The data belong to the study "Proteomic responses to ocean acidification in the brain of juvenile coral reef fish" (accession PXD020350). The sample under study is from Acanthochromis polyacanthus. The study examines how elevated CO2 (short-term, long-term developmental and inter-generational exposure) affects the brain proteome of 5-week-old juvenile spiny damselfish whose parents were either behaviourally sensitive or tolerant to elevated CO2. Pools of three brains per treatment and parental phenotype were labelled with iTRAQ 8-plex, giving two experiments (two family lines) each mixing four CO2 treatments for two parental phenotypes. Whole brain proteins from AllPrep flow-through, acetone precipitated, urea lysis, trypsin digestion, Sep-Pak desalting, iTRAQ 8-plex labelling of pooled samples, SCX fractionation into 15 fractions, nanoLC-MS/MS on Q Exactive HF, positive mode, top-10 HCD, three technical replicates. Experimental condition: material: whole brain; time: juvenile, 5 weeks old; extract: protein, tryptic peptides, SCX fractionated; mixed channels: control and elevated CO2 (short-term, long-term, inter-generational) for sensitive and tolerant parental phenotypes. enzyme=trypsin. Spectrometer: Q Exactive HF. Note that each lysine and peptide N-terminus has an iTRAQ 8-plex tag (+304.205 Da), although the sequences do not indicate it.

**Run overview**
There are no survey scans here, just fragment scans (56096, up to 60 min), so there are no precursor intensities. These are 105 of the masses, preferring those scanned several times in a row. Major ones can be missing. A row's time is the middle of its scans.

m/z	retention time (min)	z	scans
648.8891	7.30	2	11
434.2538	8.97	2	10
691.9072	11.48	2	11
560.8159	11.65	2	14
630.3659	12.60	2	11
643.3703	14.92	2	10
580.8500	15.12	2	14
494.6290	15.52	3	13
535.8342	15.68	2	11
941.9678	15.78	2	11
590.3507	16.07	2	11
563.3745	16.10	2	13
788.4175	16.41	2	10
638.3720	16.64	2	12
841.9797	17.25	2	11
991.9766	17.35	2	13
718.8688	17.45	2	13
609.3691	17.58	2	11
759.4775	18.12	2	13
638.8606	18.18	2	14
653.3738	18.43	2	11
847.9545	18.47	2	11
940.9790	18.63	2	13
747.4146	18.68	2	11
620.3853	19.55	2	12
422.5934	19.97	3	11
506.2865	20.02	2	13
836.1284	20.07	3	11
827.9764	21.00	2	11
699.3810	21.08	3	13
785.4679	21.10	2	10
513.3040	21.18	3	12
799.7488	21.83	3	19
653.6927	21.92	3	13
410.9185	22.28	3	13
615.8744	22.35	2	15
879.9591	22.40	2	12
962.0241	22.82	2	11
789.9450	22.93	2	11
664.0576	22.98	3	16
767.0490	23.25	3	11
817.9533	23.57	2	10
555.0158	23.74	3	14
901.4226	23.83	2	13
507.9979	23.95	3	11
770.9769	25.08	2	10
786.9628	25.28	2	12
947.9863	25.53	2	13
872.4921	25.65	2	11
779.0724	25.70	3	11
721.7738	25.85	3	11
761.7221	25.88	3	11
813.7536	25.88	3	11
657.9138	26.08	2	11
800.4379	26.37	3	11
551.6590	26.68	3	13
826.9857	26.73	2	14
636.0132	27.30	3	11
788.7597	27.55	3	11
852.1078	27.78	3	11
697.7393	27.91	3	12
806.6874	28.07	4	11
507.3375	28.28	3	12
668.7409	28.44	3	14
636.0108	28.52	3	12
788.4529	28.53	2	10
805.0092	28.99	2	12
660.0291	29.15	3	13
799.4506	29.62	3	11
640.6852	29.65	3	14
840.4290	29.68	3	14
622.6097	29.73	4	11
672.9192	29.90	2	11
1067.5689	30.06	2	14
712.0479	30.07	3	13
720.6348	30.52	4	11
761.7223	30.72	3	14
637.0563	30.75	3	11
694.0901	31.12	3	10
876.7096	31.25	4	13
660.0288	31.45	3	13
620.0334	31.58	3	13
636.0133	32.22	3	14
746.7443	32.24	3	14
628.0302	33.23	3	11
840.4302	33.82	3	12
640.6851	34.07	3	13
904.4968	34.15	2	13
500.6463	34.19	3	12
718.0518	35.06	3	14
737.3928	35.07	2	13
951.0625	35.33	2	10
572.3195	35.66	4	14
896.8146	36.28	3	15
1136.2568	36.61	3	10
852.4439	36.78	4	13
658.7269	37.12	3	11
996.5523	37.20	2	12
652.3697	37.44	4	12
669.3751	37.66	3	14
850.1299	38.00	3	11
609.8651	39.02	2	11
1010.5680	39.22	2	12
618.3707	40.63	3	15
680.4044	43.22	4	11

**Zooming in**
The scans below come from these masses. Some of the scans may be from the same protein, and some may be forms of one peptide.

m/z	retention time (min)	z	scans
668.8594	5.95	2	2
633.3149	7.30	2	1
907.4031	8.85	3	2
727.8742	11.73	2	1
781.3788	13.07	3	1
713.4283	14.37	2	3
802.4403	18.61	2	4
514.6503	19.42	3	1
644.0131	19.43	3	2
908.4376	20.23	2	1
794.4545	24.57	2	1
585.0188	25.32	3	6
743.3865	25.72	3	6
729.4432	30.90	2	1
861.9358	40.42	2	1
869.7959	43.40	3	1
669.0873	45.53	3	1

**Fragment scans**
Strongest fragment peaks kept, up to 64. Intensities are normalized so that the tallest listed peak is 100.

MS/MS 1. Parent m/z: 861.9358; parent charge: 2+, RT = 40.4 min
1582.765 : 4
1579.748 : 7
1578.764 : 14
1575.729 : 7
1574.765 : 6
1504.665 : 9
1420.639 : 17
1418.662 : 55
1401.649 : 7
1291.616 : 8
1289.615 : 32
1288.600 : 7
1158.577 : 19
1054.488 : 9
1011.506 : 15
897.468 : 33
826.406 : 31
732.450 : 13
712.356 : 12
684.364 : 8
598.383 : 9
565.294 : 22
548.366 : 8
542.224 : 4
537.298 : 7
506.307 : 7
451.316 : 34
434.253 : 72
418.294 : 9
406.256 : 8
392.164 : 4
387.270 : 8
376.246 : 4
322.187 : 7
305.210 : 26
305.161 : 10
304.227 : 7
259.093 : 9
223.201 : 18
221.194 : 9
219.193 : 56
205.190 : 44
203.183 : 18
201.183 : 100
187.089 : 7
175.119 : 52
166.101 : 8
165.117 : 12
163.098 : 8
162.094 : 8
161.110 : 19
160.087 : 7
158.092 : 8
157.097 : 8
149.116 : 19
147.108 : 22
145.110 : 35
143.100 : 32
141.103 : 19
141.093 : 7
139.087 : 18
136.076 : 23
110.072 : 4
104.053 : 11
Explained peaks: immonium M (104.053), immonium Y (136.076), y1-17 (158.092), y1 (175.119), y2-17 (305.161), cleaved tag (305.210), y2 (322.187), int PMY (392.164), a1 (406.256), b1 (434.253), y4 (506.307), a2 (537.298), b2 (565.294), a3 (684.364), b3 (712.356), b4 (826.406), y7 (897.468), y8 (1011.506), b6 (1054.488), y9 (1158.577), b8 (1288.600), y10 (1289.615)
First choice: EMFNPMYALFR, 0.99
Source protein: E3 ubiquitin-protein ligase HUWE1 (A0A3Q1G563)

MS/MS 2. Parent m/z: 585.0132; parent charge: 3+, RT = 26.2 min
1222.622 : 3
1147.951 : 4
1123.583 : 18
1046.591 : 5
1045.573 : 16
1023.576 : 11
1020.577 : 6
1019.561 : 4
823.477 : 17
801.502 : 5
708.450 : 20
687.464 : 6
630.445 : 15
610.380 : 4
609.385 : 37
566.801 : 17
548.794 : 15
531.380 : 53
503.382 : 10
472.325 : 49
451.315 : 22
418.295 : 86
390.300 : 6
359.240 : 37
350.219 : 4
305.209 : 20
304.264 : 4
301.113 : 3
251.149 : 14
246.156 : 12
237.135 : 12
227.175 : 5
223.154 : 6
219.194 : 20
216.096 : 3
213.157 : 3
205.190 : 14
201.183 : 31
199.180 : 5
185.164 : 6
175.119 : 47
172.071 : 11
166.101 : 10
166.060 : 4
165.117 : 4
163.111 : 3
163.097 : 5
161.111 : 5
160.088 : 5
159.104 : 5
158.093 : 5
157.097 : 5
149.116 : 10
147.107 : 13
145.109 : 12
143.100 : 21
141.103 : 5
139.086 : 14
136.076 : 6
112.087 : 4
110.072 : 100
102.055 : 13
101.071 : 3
Explained peaks: immonium E (102.055), immonium H (110.072), immonium R-17 (112.087), int VG (157.097), y1-17 (158.093), int GN (172.071), y1 (175.119), int LV-28 (185.164), int II-28 (199.180), int LV (213.157), int HI-28 (223.154), int II (227.175), int VH (237.135), y2 (246.156), int HI (251.149), int GNE (301.113), int VHI (350.219), y3 (359.240), a1 (390.300), b1 (418.295), y4 (472.325), a2 (503.382), b2 (531.380), y5 (609.385), b3 (630.445), b4 (687.464), y6 (708.450), b5 (801.502), y7 (823.477), b7 (1045.573), y10 (1123.583)
First choice: LLVGNEDVHIIAR, 0.99
Source protein: E3 ubiquitin-protein ligase HUWE1 (A0A3Q1G563)

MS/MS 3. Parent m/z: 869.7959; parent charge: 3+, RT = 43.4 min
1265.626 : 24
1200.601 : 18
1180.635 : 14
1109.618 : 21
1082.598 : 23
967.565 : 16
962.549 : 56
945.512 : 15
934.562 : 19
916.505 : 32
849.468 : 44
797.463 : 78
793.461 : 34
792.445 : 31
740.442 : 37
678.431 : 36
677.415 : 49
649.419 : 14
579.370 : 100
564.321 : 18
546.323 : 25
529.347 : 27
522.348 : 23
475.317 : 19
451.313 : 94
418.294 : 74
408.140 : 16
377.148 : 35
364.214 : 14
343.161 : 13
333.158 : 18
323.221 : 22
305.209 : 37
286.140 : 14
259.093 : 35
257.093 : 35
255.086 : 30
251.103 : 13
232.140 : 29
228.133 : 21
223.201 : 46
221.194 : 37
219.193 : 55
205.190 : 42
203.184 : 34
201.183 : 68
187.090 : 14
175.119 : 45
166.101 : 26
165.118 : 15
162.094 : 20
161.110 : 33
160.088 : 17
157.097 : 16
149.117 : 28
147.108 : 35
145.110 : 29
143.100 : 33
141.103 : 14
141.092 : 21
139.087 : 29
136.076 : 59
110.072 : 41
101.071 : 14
Explained peaks: immonium Q (101.071), y1 (175.119), y2 (232.140), b1 (418.294), b2 (475.317), y7 (740.442), y8 (797.463), b6 (916.505), y10 (967.565), y11 (1082.598), b9 (1265.626)
First choice: LGPESQFSDFLDGLGPAQIVGR, 0.90
Source protein: Regulating synaptic membrane exocytosis 3 (A0A3Q1FLI9)

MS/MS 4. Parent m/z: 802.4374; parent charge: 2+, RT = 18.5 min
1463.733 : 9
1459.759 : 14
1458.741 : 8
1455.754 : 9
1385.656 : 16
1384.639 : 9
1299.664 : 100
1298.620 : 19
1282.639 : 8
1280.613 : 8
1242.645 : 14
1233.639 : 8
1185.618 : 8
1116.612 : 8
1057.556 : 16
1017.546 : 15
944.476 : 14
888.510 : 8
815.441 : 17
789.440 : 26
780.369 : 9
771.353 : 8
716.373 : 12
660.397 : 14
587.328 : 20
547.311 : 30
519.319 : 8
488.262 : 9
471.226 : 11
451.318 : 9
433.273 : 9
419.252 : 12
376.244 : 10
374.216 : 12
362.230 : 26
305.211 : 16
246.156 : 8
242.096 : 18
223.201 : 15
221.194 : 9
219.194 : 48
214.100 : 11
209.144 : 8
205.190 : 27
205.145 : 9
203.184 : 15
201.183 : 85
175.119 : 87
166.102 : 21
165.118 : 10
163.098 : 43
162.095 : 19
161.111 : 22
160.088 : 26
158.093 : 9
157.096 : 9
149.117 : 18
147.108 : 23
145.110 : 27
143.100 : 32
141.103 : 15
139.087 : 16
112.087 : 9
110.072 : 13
Explained peaks: immonium R-17 (112.087), y1-17 (158.093), y1 (175.119), y2 (246.156), cleaved tag (305.211), b1 (362.230), y3 (374.216), b2 (419.252), y4-17 (471.226), y4 (488.262), a3 (519.319), b3 (547.311), y5 (587.328), b4 (660.397), y6 (716.373), b5 (789.440), y7 (815.441), b6 (888.510), y8 (944.476), b7 (1017.546), y9 (1057.556), b8 (1116.612), y10 (1185.618), y11 (1242.645)
First choice: GGQLEVEVNQAR, 0.99
Source protein: Regulating synaptic membrane exocytosis 3 (A0A3Q1FLI9)

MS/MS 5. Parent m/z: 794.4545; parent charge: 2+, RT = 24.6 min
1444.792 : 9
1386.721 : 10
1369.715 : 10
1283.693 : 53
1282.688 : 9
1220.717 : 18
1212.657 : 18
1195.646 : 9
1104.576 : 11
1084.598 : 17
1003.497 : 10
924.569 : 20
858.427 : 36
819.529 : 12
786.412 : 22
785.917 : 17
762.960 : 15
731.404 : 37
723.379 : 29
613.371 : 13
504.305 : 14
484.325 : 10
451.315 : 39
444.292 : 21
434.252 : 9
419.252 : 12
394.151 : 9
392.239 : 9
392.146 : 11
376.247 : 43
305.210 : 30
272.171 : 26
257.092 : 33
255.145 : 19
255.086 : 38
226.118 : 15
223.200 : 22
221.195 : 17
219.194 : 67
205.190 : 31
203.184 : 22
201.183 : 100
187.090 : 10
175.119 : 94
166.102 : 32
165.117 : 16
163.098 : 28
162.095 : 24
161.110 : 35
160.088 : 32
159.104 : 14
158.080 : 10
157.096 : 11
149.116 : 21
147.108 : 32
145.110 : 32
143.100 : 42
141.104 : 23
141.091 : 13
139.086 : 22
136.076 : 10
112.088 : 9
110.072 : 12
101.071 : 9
Explained peaks: immonium Q (101.071), immonium R-17 (112.088), y1 (175.119), y2-17 (255.145), y2 (272.171), cleaved tag (305.210), b1 (376.247), y4 (484.325), b2 (504.305), y5 (613.371), y10 (1084.598), b8 (1104.576), y11-17 (1195.646), y11 (1212.657)
First choice: AQGSVVEEVIPR, 0.99
Source protein: Cadherin domain-containing protein (A0A3Q1EQJ0)

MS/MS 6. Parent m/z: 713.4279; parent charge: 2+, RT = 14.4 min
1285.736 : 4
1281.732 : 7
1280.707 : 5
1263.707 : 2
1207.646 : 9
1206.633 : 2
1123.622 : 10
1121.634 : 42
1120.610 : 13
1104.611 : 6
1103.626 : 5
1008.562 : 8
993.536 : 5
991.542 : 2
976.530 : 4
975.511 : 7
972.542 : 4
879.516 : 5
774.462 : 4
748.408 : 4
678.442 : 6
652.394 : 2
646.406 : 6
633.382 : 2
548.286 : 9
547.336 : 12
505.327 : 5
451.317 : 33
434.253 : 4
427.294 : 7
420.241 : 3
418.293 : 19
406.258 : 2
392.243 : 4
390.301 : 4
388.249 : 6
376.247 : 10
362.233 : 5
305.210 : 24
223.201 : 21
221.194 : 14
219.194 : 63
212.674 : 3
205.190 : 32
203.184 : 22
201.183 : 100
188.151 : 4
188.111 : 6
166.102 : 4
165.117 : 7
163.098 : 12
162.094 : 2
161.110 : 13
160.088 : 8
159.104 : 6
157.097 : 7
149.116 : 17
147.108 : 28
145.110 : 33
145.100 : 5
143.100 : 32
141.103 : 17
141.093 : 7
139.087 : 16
Explained peaks: cleaved tag (305.210), a1 (390.301), b1 (418.293), y1 (451.317), b2 (547.336), b3 (646.406), y3 (652.394), b4 (774.462), y5 (879.516), y6-17 (991.542), y6 (1008.562)
First choice: IEVQSNK, 0.50
Source protein: Amyloid beta (A4) precursor-like protein 1 (A0A3Q1GTE0), if the peptide is right

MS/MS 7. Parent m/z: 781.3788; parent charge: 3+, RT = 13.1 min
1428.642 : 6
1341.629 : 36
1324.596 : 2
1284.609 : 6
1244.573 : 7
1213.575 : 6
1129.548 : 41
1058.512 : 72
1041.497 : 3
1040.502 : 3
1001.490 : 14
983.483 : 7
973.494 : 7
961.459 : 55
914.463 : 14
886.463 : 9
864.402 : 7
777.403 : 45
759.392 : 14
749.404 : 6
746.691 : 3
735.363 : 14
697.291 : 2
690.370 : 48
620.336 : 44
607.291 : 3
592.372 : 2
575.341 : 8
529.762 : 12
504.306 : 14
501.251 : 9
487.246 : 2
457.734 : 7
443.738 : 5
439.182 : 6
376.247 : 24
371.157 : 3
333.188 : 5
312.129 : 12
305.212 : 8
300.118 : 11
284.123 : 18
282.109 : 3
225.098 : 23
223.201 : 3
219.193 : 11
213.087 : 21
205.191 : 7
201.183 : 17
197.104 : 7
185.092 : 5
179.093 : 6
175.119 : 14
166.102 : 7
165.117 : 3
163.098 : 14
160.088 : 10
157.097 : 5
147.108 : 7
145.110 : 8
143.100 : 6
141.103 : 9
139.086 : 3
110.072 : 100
Explained peaks: immonium H (110.072), int SP-28 (157.097), y1 (175.119), int SP (185.092), int SH-28 (197.104), int PD (213.087), int SH (225.098), int SPD-18 (282.109), int PDA (284.123), int SPD (300.118), cleaved tag (305.212), int SHS (312.129), y3 (333.188), int SPDA (371.157), b1 (376.247), int PPED (439.182), b6(2+) (457.734), b7(2+) (501.251), b2 (504.306), y10(2+) (529.762), b3 (575.341), b9(2+) (607.291), y6 (620.336), b4 (690.370), y7 (735.363), a5 (749.404), b5-18 (759.392), b5 (777.403), y8 (864.402), a6 (886.463), b6 (914.463), y9 (961.459), a7 (973.494), b7-18 (983.483), b7 (1001.490), y10-18 (1040.502), y10-18 isotope (1041.497), y10 (1058.512), y11 (1129.548), b9 (1213.575), y12 (1244.573), b10 (1284.609), y13-17 (1324.596), y13 (1341.629)
First choice: AQADSHSPDAPPEDSSISAR, 0.99
Source protein: E3 ubiquitin-protein ligase HUWE1 (A0A3Q1G563)

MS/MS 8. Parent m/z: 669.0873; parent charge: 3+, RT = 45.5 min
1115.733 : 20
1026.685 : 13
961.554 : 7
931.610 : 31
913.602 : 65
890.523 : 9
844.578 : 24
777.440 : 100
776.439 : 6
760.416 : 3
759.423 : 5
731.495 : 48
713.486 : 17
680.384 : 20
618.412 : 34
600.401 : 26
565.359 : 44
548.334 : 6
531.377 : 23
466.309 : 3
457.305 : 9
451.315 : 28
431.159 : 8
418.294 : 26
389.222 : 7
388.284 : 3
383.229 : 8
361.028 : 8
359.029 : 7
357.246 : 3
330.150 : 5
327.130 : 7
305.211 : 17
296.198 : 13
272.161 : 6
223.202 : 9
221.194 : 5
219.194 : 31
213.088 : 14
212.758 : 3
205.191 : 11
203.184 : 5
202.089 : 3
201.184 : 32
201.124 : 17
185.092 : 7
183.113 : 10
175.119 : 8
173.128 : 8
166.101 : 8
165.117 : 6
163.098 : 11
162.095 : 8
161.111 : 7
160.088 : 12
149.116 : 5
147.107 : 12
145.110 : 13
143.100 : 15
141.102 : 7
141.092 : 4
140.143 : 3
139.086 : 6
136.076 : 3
Explained peaks: int LS-28 (173.128), int LS-18 (183.113), int PD-28 (185.092), int LS (201.124), int PD (213.088), int SIA (272.161), cleaved tag (305.211), int PDN (327.130), y4(2+) (389.222), b1 (418.294), y1 (451.315), b2 (531.377), y2-17 (548.334), y2 (565.359), b3-18 (600.401), b3 (618.412), y3 (680.384), b4-18 (713.486), b4 (731.495), y4-18 (759.423), y4-17 (760.416), y4 (777.440), b5 (844.578), y5 (890.523), b6-18 (913.602), b6 (931.610), y6 (961.554), b7-18 (1026.685), b8 (1115.733)
First choice: LLSLISIALPDNK, 0.99
Source protein: E3 ubiquitin-protein ligase HUWE1 (A0A3Q1G563)

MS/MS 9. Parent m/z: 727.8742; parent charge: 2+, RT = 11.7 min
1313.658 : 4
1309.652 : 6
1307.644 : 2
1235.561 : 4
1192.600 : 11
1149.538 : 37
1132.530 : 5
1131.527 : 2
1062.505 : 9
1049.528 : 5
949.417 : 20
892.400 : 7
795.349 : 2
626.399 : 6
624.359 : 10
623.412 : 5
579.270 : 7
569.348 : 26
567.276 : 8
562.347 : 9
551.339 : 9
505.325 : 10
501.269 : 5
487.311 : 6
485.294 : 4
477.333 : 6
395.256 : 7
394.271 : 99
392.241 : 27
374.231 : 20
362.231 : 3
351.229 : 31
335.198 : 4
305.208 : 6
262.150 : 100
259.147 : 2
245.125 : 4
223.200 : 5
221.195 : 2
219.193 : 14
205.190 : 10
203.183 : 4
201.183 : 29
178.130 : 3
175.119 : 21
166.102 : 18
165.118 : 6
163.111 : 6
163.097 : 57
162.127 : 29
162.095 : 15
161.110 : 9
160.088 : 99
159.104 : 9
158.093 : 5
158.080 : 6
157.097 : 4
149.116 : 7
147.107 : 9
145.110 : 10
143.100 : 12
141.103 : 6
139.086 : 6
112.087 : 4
Explained peaks: immonium R-17 (112.087), y1-17 (158.093), y1 (175.119), y2-17 (245.125), y2 (262.150), b1 (392.241), a2 (477.333), b2-18 (487.311), b2 (505.325), b3 (562.347), y5 (579.270), y7 (795.349), y8 (892.400), y9 (949.417), y10 (1062.505), b9 (1192.600)
First choice: SIGPSETTDSR at M+1, 0.99
Source protein: Cadherin domain-containing protein (A0A3Q1EQJ0)

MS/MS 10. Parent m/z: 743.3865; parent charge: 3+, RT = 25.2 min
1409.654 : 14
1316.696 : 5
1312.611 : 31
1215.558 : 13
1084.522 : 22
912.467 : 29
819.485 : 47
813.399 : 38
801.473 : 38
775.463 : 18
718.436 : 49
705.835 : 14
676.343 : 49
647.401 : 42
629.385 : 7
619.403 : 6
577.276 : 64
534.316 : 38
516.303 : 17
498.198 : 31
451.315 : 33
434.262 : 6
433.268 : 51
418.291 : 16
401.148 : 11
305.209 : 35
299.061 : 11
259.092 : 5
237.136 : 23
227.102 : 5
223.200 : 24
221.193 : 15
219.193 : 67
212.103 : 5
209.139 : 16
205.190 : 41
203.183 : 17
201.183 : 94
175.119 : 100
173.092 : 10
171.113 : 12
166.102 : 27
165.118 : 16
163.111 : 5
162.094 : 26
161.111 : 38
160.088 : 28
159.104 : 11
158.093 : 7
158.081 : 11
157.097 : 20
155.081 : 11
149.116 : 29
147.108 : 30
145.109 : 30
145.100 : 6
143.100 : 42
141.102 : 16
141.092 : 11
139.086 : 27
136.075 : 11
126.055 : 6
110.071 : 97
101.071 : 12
Explained peaks: immonium Q (101.071), immonium H (110.071), int AT-18 (155.081), int VG (157.097), y1-17 (158.093), int AT (173.092), y1 (175.119), int VH-28 (209.139), int VH (237.136), cleaved tag (305.209), int PMGD (401.148), b1 (433.268), int PPMGD (498.198), b2-18 (516.303), b2 (534.316), y5 (577.276), a3 (619.403), b3-18 (629.385), b3 (647.401), y6 (676.343), b4 (718.436), b5-18 (801.473), y7 (813.399), b5 (819.485), y8 (912.467), y10 (1084.522), y11 (1215.558), y12 (1312.611), b10 (1316.696), y13 (1409.654)
First choice: QTLATPPMGDVHVGMVDR, 0.99
Source protein: Regulating synaptic membrane exocytosis 3 (A0A3Q1FLI9)

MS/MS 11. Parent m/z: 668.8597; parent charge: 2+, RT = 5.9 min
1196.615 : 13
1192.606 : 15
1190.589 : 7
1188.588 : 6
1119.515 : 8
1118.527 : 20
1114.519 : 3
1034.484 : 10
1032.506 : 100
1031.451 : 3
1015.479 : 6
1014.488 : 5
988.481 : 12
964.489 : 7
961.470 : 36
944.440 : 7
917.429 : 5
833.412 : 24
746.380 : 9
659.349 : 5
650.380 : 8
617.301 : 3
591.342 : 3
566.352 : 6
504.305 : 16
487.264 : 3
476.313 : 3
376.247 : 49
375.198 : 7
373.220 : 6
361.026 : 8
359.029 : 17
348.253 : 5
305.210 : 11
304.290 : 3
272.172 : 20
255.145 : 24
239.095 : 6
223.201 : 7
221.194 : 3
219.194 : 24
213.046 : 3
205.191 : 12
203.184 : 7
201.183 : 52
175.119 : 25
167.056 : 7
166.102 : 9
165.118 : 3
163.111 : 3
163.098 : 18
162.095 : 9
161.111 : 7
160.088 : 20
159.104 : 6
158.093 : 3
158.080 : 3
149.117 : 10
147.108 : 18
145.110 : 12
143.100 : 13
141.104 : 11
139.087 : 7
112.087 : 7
Explained peaks: immonium R-17 (112.087), y1-17 (158.093), y1 (175.119), y2-17 (255.145), y2 (272.172), a1 (348.253), y3 (373.220), b1 (376.247), a2 (476.313), y4 (487.264), b2 (504.305), b3 (591.342), y6 (659.349), y7 (746.380), y8 (833.412), y9-17 (944.440), y9 (961.470), b7 (964.489)
First choice: AQSSTANTPR, 0.99
Source protein: E3 ubiquitin-protein ligase HUWE1 (A0A3Q1G563)

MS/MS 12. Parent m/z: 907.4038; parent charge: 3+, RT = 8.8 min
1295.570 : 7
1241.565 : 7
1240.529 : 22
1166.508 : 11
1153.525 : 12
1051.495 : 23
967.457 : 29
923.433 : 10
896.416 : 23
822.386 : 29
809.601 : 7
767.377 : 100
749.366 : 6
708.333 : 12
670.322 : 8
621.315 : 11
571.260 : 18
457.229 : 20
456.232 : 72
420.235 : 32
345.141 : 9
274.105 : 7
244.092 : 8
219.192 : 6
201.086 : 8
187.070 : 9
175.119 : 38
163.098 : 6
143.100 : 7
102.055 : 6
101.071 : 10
Explained peaks: immonium Q (101.071), immonium E (102.055), y1 (175.119), int GE (187.070), int EA (201.086), int QD (244.092), int GES (274.105), int TQD (345.141), b1 (420.235), y4 (456.232), y5 (571.260), b3 (621.315), y6 (670.322), b4 (708.333), y7-18 (749.366), y7 (767.377), b5 (822.386), y8 (896.416), b6 (923.433), y9 (967.457), b7 (1051.495), y11 (1153.525), b8 (1166.508)
First choice: DSNSNTQDQGESGEAEPVDGSHR, 0.99
Source protein: E3 ubiquitin-protein ligase HUWE1 (A0A3Q1G563)

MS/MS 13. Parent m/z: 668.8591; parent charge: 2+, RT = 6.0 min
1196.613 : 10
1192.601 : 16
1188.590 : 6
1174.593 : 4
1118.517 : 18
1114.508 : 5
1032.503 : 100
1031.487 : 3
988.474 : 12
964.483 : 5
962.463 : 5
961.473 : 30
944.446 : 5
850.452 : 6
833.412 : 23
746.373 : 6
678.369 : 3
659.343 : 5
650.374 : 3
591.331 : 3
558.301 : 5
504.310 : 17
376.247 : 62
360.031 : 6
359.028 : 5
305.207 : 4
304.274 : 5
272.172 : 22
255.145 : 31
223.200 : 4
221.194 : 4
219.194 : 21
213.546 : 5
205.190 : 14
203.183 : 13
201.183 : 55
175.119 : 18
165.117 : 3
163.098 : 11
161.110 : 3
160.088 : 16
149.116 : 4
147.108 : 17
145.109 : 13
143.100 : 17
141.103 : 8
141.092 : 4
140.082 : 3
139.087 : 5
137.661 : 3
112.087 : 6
The same precursor as scan 11 and at about the same time. Recurring here: that scan's b3, b7, y1, y2, y6, y7, y8 and y9.
Explained peaks: immonium R-17 (112.087), y1 (175.119), y2-17 (255.145), y2 (272.172), b1 (376.247), b2 (504.310), y5 (558.301), b3 (591.331), a4 (650.374), y6 (659.343), b4 (678.369), y7 (746.373), y8 (833.412), b6 (850.452), y9-17 (944.446), y9 (961.473), b7 (964.483)
First choice: AQSSTANTPR, 0.99
Source protein: E3 ubiquitin-protein ligase HUWE1 (A0A3Q1G563)

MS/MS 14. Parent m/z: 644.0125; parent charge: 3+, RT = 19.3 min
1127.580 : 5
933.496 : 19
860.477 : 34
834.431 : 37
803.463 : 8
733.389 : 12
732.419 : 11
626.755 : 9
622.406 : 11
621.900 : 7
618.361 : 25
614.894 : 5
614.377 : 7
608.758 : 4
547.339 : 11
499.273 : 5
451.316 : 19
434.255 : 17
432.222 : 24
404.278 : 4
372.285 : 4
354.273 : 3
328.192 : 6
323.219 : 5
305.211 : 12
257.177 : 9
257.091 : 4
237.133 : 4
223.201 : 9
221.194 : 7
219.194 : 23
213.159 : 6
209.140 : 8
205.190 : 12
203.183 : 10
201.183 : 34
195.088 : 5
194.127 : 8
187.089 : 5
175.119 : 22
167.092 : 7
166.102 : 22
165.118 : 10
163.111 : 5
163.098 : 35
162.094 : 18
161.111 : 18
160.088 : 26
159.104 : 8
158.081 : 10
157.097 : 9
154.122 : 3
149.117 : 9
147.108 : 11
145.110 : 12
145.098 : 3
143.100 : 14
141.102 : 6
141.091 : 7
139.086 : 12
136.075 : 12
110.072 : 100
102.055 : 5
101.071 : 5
Explained peaks: immonium E (102.055), immonium H (110.072), y1 (175.119), cleaved tag (305.211), b1 (434.255), b7(2+) (499.273), b2 (547.339), y6 (618.361), b4 (732.419), y7 (733.389), b5 (803.463), y8 (834.431), b6 (860.477), y9 (933.496), y11 (1127.580)
First choice: ELANAGHVTDATLSAR, 0.99
Source protein: E3 ubiquitin-protein ligase HUWE1 (A0A3Q1G563)

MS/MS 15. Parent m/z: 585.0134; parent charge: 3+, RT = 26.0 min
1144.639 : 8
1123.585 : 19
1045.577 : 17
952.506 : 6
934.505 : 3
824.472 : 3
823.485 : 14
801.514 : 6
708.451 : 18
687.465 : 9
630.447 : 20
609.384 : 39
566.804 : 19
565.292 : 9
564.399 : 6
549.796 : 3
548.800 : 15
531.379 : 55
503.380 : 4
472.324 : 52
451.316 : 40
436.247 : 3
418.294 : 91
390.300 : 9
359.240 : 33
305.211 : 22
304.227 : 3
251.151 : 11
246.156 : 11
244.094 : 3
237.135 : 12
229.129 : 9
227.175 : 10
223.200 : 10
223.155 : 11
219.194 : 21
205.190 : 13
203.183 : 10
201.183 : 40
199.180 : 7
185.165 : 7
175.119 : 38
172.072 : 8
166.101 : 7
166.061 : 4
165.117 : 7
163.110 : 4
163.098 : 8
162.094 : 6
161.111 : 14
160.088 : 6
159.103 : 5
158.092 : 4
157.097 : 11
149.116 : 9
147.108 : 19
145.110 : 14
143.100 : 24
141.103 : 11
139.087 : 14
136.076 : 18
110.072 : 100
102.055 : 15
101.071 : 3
The same precursor as scan 2 and at about the same time. The peaks in common include scan 2's y1, y2, y3, y4, y5, y6, y7 and y10.
Explained peaks: immonium E (102.055), immonium H (110.072), int VG (157.097), y1-17 (158.092), int GN (172.072), y1 (175.119), int II-28 (199.180), int HI-28 (223.155), int II (227.175), y2-17 (229.129), int VH (237.135), int NE (244.094), y2 (246.156), int HI (251.151), cleaved tag (305.211), y3 (359.240), a1 (390.300), b1 (418.294), y4 (472.324), a2 (503.380), b2 (531.379), y5 (609.384), b3 (630.447), b4 (687.465), y6 (708.451), b5 (801.514), y7 (823.485), y8-18 (934.505), y8 (952.506), b7 (1045.577), y10 (1123.585), b8 (1144.639)
First choice: LLVGNEDVHIIAR, 0.99
Source protein: E3 ubiquitin-protein ligase HUWE1 (A0A3Q1G563)

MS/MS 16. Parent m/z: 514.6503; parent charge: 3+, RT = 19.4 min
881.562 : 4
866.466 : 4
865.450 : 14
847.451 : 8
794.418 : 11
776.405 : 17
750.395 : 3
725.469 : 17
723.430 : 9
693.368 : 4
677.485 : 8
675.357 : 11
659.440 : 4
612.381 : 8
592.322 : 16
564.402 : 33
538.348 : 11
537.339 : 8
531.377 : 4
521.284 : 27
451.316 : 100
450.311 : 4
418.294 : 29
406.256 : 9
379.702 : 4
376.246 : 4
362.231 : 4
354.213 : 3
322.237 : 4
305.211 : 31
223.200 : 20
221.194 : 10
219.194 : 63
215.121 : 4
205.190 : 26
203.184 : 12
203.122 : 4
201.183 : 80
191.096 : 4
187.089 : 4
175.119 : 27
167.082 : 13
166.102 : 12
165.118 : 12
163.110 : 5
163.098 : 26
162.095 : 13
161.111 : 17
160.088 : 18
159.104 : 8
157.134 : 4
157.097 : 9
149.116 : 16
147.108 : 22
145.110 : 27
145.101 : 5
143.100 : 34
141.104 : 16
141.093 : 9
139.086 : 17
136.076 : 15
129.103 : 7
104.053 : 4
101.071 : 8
Explained peaks: cleaved tag (305.211), b1 (406.256), y1 (451.316), b2 (521.284), y2 (564.402), b3 (592.322), b4-18 (675.357), y3 (677.485), b4 (693.368), b5-18 (776.405), b5 (794.418), b6-18 (847.451), b6 (865.450)
First choice: TDATTAIIK, 0.99
Source protein: E3 ubiquitin-protein ligase HUWE1 (A0A3Q1G563)

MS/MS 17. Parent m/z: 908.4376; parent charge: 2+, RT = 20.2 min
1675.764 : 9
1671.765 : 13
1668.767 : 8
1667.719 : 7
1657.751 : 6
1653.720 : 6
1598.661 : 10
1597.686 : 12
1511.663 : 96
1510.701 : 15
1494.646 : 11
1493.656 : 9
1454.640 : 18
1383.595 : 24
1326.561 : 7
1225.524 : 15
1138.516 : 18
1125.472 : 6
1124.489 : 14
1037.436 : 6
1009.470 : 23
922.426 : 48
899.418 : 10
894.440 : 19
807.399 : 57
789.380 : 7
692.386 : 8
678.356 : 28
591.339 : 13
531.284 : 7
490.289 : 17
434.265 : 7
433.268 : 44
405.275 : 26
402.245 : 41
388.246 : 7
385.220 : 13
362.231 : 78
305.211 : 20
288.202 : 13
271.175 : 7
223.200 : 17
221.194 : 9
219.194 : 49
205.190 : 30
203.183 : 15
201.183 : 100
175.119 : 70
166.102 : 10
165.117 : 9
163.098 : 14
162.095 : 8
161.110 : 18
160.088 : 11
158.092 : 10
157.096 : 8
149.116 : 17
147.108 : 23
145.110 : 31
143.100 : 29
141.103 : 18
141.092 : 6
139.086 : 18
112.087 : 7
Explained peaks: immonium R-17 (112.087), y1-17 (158.092), y1 (175.119), y2-17 (271.175), y2 (288.202), cleaved tag (305.211), b1 (362.231), y3-17 (385.220), y3 (402.245), a2 (405.275), b2 (433.268), b3 (490.289), y4 (531.284), b4 (591.339), y5 (678.356), b5 (692.386), y6-18 (789.380), y6 (807.399), b7 (894.440), precursor-18(2+) (899.418), y7 (922.426), b8 (1009.470), y8 (1037.436), y9 (1124.489), b9 (1138.516), y10 (1225.524), y11 (1326.561), y12 (1383.595), y13 (1454.640), b12-17 (1511.663)
First choice: GAGTTSDDEFENLR, 0.99
Source protein: E3 ubiquitin-protein ligase HUWE1 (A0A3Q1G563)

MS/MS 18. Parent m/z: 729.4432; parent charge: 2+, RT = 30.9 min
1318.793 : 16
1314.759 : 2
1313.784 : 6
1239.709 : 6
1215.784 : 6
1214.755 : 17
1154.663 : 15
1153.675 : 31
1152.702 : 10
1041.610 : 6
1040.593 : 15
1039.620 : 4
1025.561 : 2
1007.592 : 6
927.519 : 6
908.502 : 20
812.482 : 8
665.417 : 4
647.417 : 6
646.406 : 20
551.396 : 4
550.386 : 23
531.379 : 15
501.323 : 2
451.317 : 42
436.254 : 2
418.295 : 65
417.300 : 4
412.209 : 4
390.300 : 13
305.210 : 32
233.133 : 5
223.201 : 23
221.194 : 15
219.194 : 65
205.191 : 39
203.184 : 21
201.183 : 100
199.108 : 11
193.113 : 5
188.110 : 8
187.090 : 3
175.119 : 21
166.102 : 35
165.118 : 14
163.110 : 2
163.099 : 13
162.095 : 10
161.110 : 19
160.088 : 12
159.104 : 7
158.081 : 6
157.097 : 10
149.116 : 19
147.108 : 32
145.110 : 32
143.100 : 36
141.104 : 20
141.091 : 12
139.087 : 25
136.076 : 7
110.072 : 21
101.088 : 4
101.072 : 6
Explained peaks: cleaved tag (305.210), a1 (390.300), b1 (418.295), y1 (451.317), b2 (531.379), y2 (550.386), b3 (646.406), y3 (665.417), y4 (812.482), b5 (908.502), y5 (927.519), y6 (1040.593)
First choice: ILDFDVK, 0.99
Source protein: E3 ubiquitin-protein ligase HUWE1 (A0A3Q1G563)

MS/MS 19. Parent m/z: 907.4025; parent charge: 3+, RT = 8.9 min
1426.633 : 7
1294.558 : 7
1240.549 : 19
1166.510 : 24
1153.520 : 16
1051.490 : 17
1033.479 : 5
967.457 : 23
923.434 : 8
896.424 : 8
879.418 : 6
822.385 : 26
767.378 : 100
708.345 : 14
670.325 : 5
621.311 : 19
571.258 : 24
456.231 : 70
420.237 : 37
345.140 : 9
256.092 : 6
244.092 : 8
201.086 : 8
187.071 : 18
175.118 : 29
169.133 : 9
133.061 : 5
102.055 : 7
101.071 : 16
The same precursor as scan 12 and at about the same time. Shared peaks include that scan's y1, y4, y5, y6, y7, y8, y9 and y11.
Explained peaks: immonium Q (101.071), immonium E (102.055), y1 (175.118), int GE (187.071), int EA (201.086), int QD (244.092), int TQD (345.140), b1 (420.237), y4 (456.231), y5 (571.258), b3 (621.311), y6 (670.325), b4 (708.345), y7 (767.378), b5 (822.385), y8 (896.424), b6 (923.434), y9 (967.457), b7-18 (1033.479), b7 (1051.490), y11 (1153.520), b8 (1166.510), y12 (1240.549), y14 (1426.633)
First choice: DSNSNTQDQGESGEAEPVDGSHR, 0.99
Source protein: E3 ubiquitin-protein ligase HUWE1 (A0A3Q1G563)

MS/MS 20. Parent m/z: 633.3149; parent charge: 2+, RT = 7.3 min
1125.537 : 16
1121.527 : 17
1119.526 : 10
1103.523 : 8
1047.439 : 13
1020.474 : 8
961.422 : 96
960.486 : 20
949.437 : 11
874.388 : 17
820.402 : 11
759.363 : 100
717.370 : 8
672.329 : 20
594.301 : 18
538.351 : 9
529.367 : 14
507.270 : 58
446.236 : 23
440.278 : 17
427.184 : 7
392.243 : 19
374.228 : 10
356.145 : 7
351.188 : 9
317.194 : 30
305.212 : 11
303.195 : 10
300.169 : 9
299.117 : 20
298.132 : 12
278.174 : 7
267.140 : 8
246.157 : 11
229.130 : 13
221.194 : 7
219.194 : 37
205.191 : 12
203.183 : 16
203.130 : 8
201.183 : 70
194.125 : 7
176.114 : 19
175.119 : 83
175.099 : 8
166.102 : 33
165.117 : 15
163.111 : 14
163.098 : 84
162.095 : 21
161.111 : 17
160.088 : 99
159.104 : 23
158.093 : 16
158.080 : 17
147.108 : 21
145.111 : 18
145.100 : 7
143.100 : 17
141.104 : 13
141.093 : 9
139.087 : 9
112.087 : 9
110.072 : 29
Explained peaks: immonium R-17 (112.087), y1-17 (158.093), y1 (175.119), y2-17 (229.130), y2 (246.157), y3-17 (300.169), cleaved tag (305.212), y3 (317.194), int PEE (356.145), b1 (392.243), int PEEA (427.184), y4 (446.236), b2 (507.270), b3 (594.301), y6 (672.329), y7 (759.363), b5 (820.402), y8 (874.388), b6 (949.437), b7 (1020.474)
First choice: SDSPEEAAR, 0.99
Source protein: E3 ubiquitin-protein ligase HUWE1 (A0A3Q1G563)

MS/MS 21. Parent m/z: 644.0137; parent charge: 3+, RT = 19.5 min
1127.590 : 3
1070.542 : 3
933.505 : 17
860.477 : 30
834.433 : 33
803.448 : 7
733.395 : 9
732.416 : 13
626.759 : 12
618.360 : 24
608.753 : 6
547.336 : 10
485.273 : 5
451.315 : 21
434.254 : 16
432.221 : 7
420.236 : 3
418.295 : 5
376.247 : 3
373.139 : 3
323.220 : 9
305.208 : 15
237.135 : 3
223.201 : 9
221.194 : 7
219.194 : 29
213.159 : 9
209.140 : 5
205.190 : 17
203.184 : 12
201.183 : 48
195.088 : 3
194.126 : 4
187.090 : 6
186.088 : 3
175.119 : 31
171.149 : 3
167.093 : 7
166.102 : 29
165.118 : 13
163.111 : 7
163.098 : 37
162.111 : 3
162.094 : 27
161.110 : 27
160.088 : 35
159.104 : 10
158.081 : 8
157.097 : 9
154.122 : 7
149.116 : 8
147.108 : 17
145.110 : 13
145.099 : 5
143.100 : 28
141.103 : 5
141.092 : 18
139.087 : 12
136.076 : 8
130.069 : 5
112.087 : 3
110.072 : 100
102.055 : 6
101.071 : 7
The same precursor as scan 14 and at about the same time. Recurring here: that scan's b5, b6, y1, y6, y7, y8, y9 and y11.
Explained peaks: immonium E (102.055), immonium H (110.072), immonium R-17 (112.087), y1 (175.119), b1 (434.254), b2 (547.336), y6 (618.360), b4 (732.416), y7 (733.395), b5 (803.448), y8 (834.433), b6 (860.477), y9 (933.505), y10 (1070.542), y11 (1127.590)
First choice: ELANAGHVTDATLSAR, 0.99
Source protein: E3 ubiquitin-protein ligase HUWE1 (A0A3Q1G563)

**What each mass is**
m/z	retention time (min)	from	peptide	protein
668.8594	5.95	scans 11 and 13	AQSSTANTPR	E3 ubiquitin-protein ligase HUWE1 (A0A3Q1G563)
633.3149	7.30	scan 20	SDSPEEAAR	E3 ubiquitin-protein ligase HUWE1 (A0A3Q1G563)
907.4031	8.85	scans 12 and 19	DSNSNTQDQGESGEAEPVDGSHR	E3 ubiquitin-protein ligase HUWE1 (A0A3Q1G563)
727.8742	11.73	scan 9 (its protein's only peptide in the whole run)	SIGPSETTDSR at M+1	Cadherin domain-containing protein (A0A3Q1EQJ0) (rests on one peptide)
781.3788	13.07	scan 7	AQADSHSPDAPPEDSSISAR	E3 ubiquitin-protein ligase HUWE1 (A0A3Q1G563)
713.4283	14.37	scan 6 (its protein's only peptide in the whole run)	IEVQSNK (uncertain)	Amyloid beta (A4) precursor-like protein 1 (A0A3Q1GTE0), if the peptide is right (rests on one peptide)
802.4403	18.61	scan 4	GGQLEVEVNQAR	Regulating synaptic membrane exocytosis 3 (A0A3Q1FLI9)
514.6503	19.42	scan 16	TDATTAIIK	E3 ubiquitin-protein ligase HUWE1 (A0A3Q1G563)
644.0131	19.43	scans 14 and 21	ELANAGHVTDATLSAR	E3 ubiquitin-protein ligase HUWE1 (A0A3Q1G563)
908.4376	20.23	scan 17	GAGTTSDDEFENLR	E3 ubiquitin-protein ligase HUWE1 (A0A3Q1G563)
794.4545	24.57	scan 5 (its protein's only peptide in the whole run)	AQGSVVEEVIPR	Cadherin domain-containing protein (A0A3Q1EQJ0) (rests on one peptide)
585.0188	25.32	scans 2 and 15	LLVGNEDVHIIAR	E3 ubiquitin-protein ligase HUWE1 (A0A3Q1G563)
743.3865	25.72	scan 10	QTLATPPMGDVHVGMVDR	Regulating synaptic membrane exocytosis 3 (A0A3Q1FLI9)
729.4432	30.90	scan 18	ILDFDVK	E3 ubiquitin-protein ligase HUWE1 (A0A3Q1G563)
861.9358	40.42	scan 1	EMFNPMYALFR	E3 ubiquitin-protein ligase HUWE1 (A0A3Q1G563)
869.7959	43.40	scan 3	LGPESQFSDFLDGLGPAQIVGR	Regulating synaptic membrane exocytosis 3 (A0A3Q1FLI9)
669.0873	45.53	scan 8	LLSLISIALPDNK	E3 ubiquitin-protein ligase HUWE1 (A0A3Q1G563)

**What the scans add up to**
- Scans 1, 2, 7, 8, 11, 12, 13, 14, 15, 16, 17, 18, 19, 20 and 21: 11 peptides of E3 ubiquitin-protein ligase HUWE1 (A0A3Q1G563). These scans cover residues 523-532, 708-716, 903-918, 1403-1411, 1893-1906, 2271-2293, 2551-2563, 3213-3225, 3415-3434, 3729-3735 and 3810-3820 of its 4112 residues.
- Scans 3, 4 and 10: 3 peptides of Regulating synaptic membrane exocytosis 3 (A0A3Q1FLI9). These scans cover residues 144-195 of its 324 residues.
- Scans 5 and 9: 2 peptides of Cadherin domain-containing protein (A0A3Q1EQJ0). These scans cover residues 574-585 and 797-807 of its 812 residues.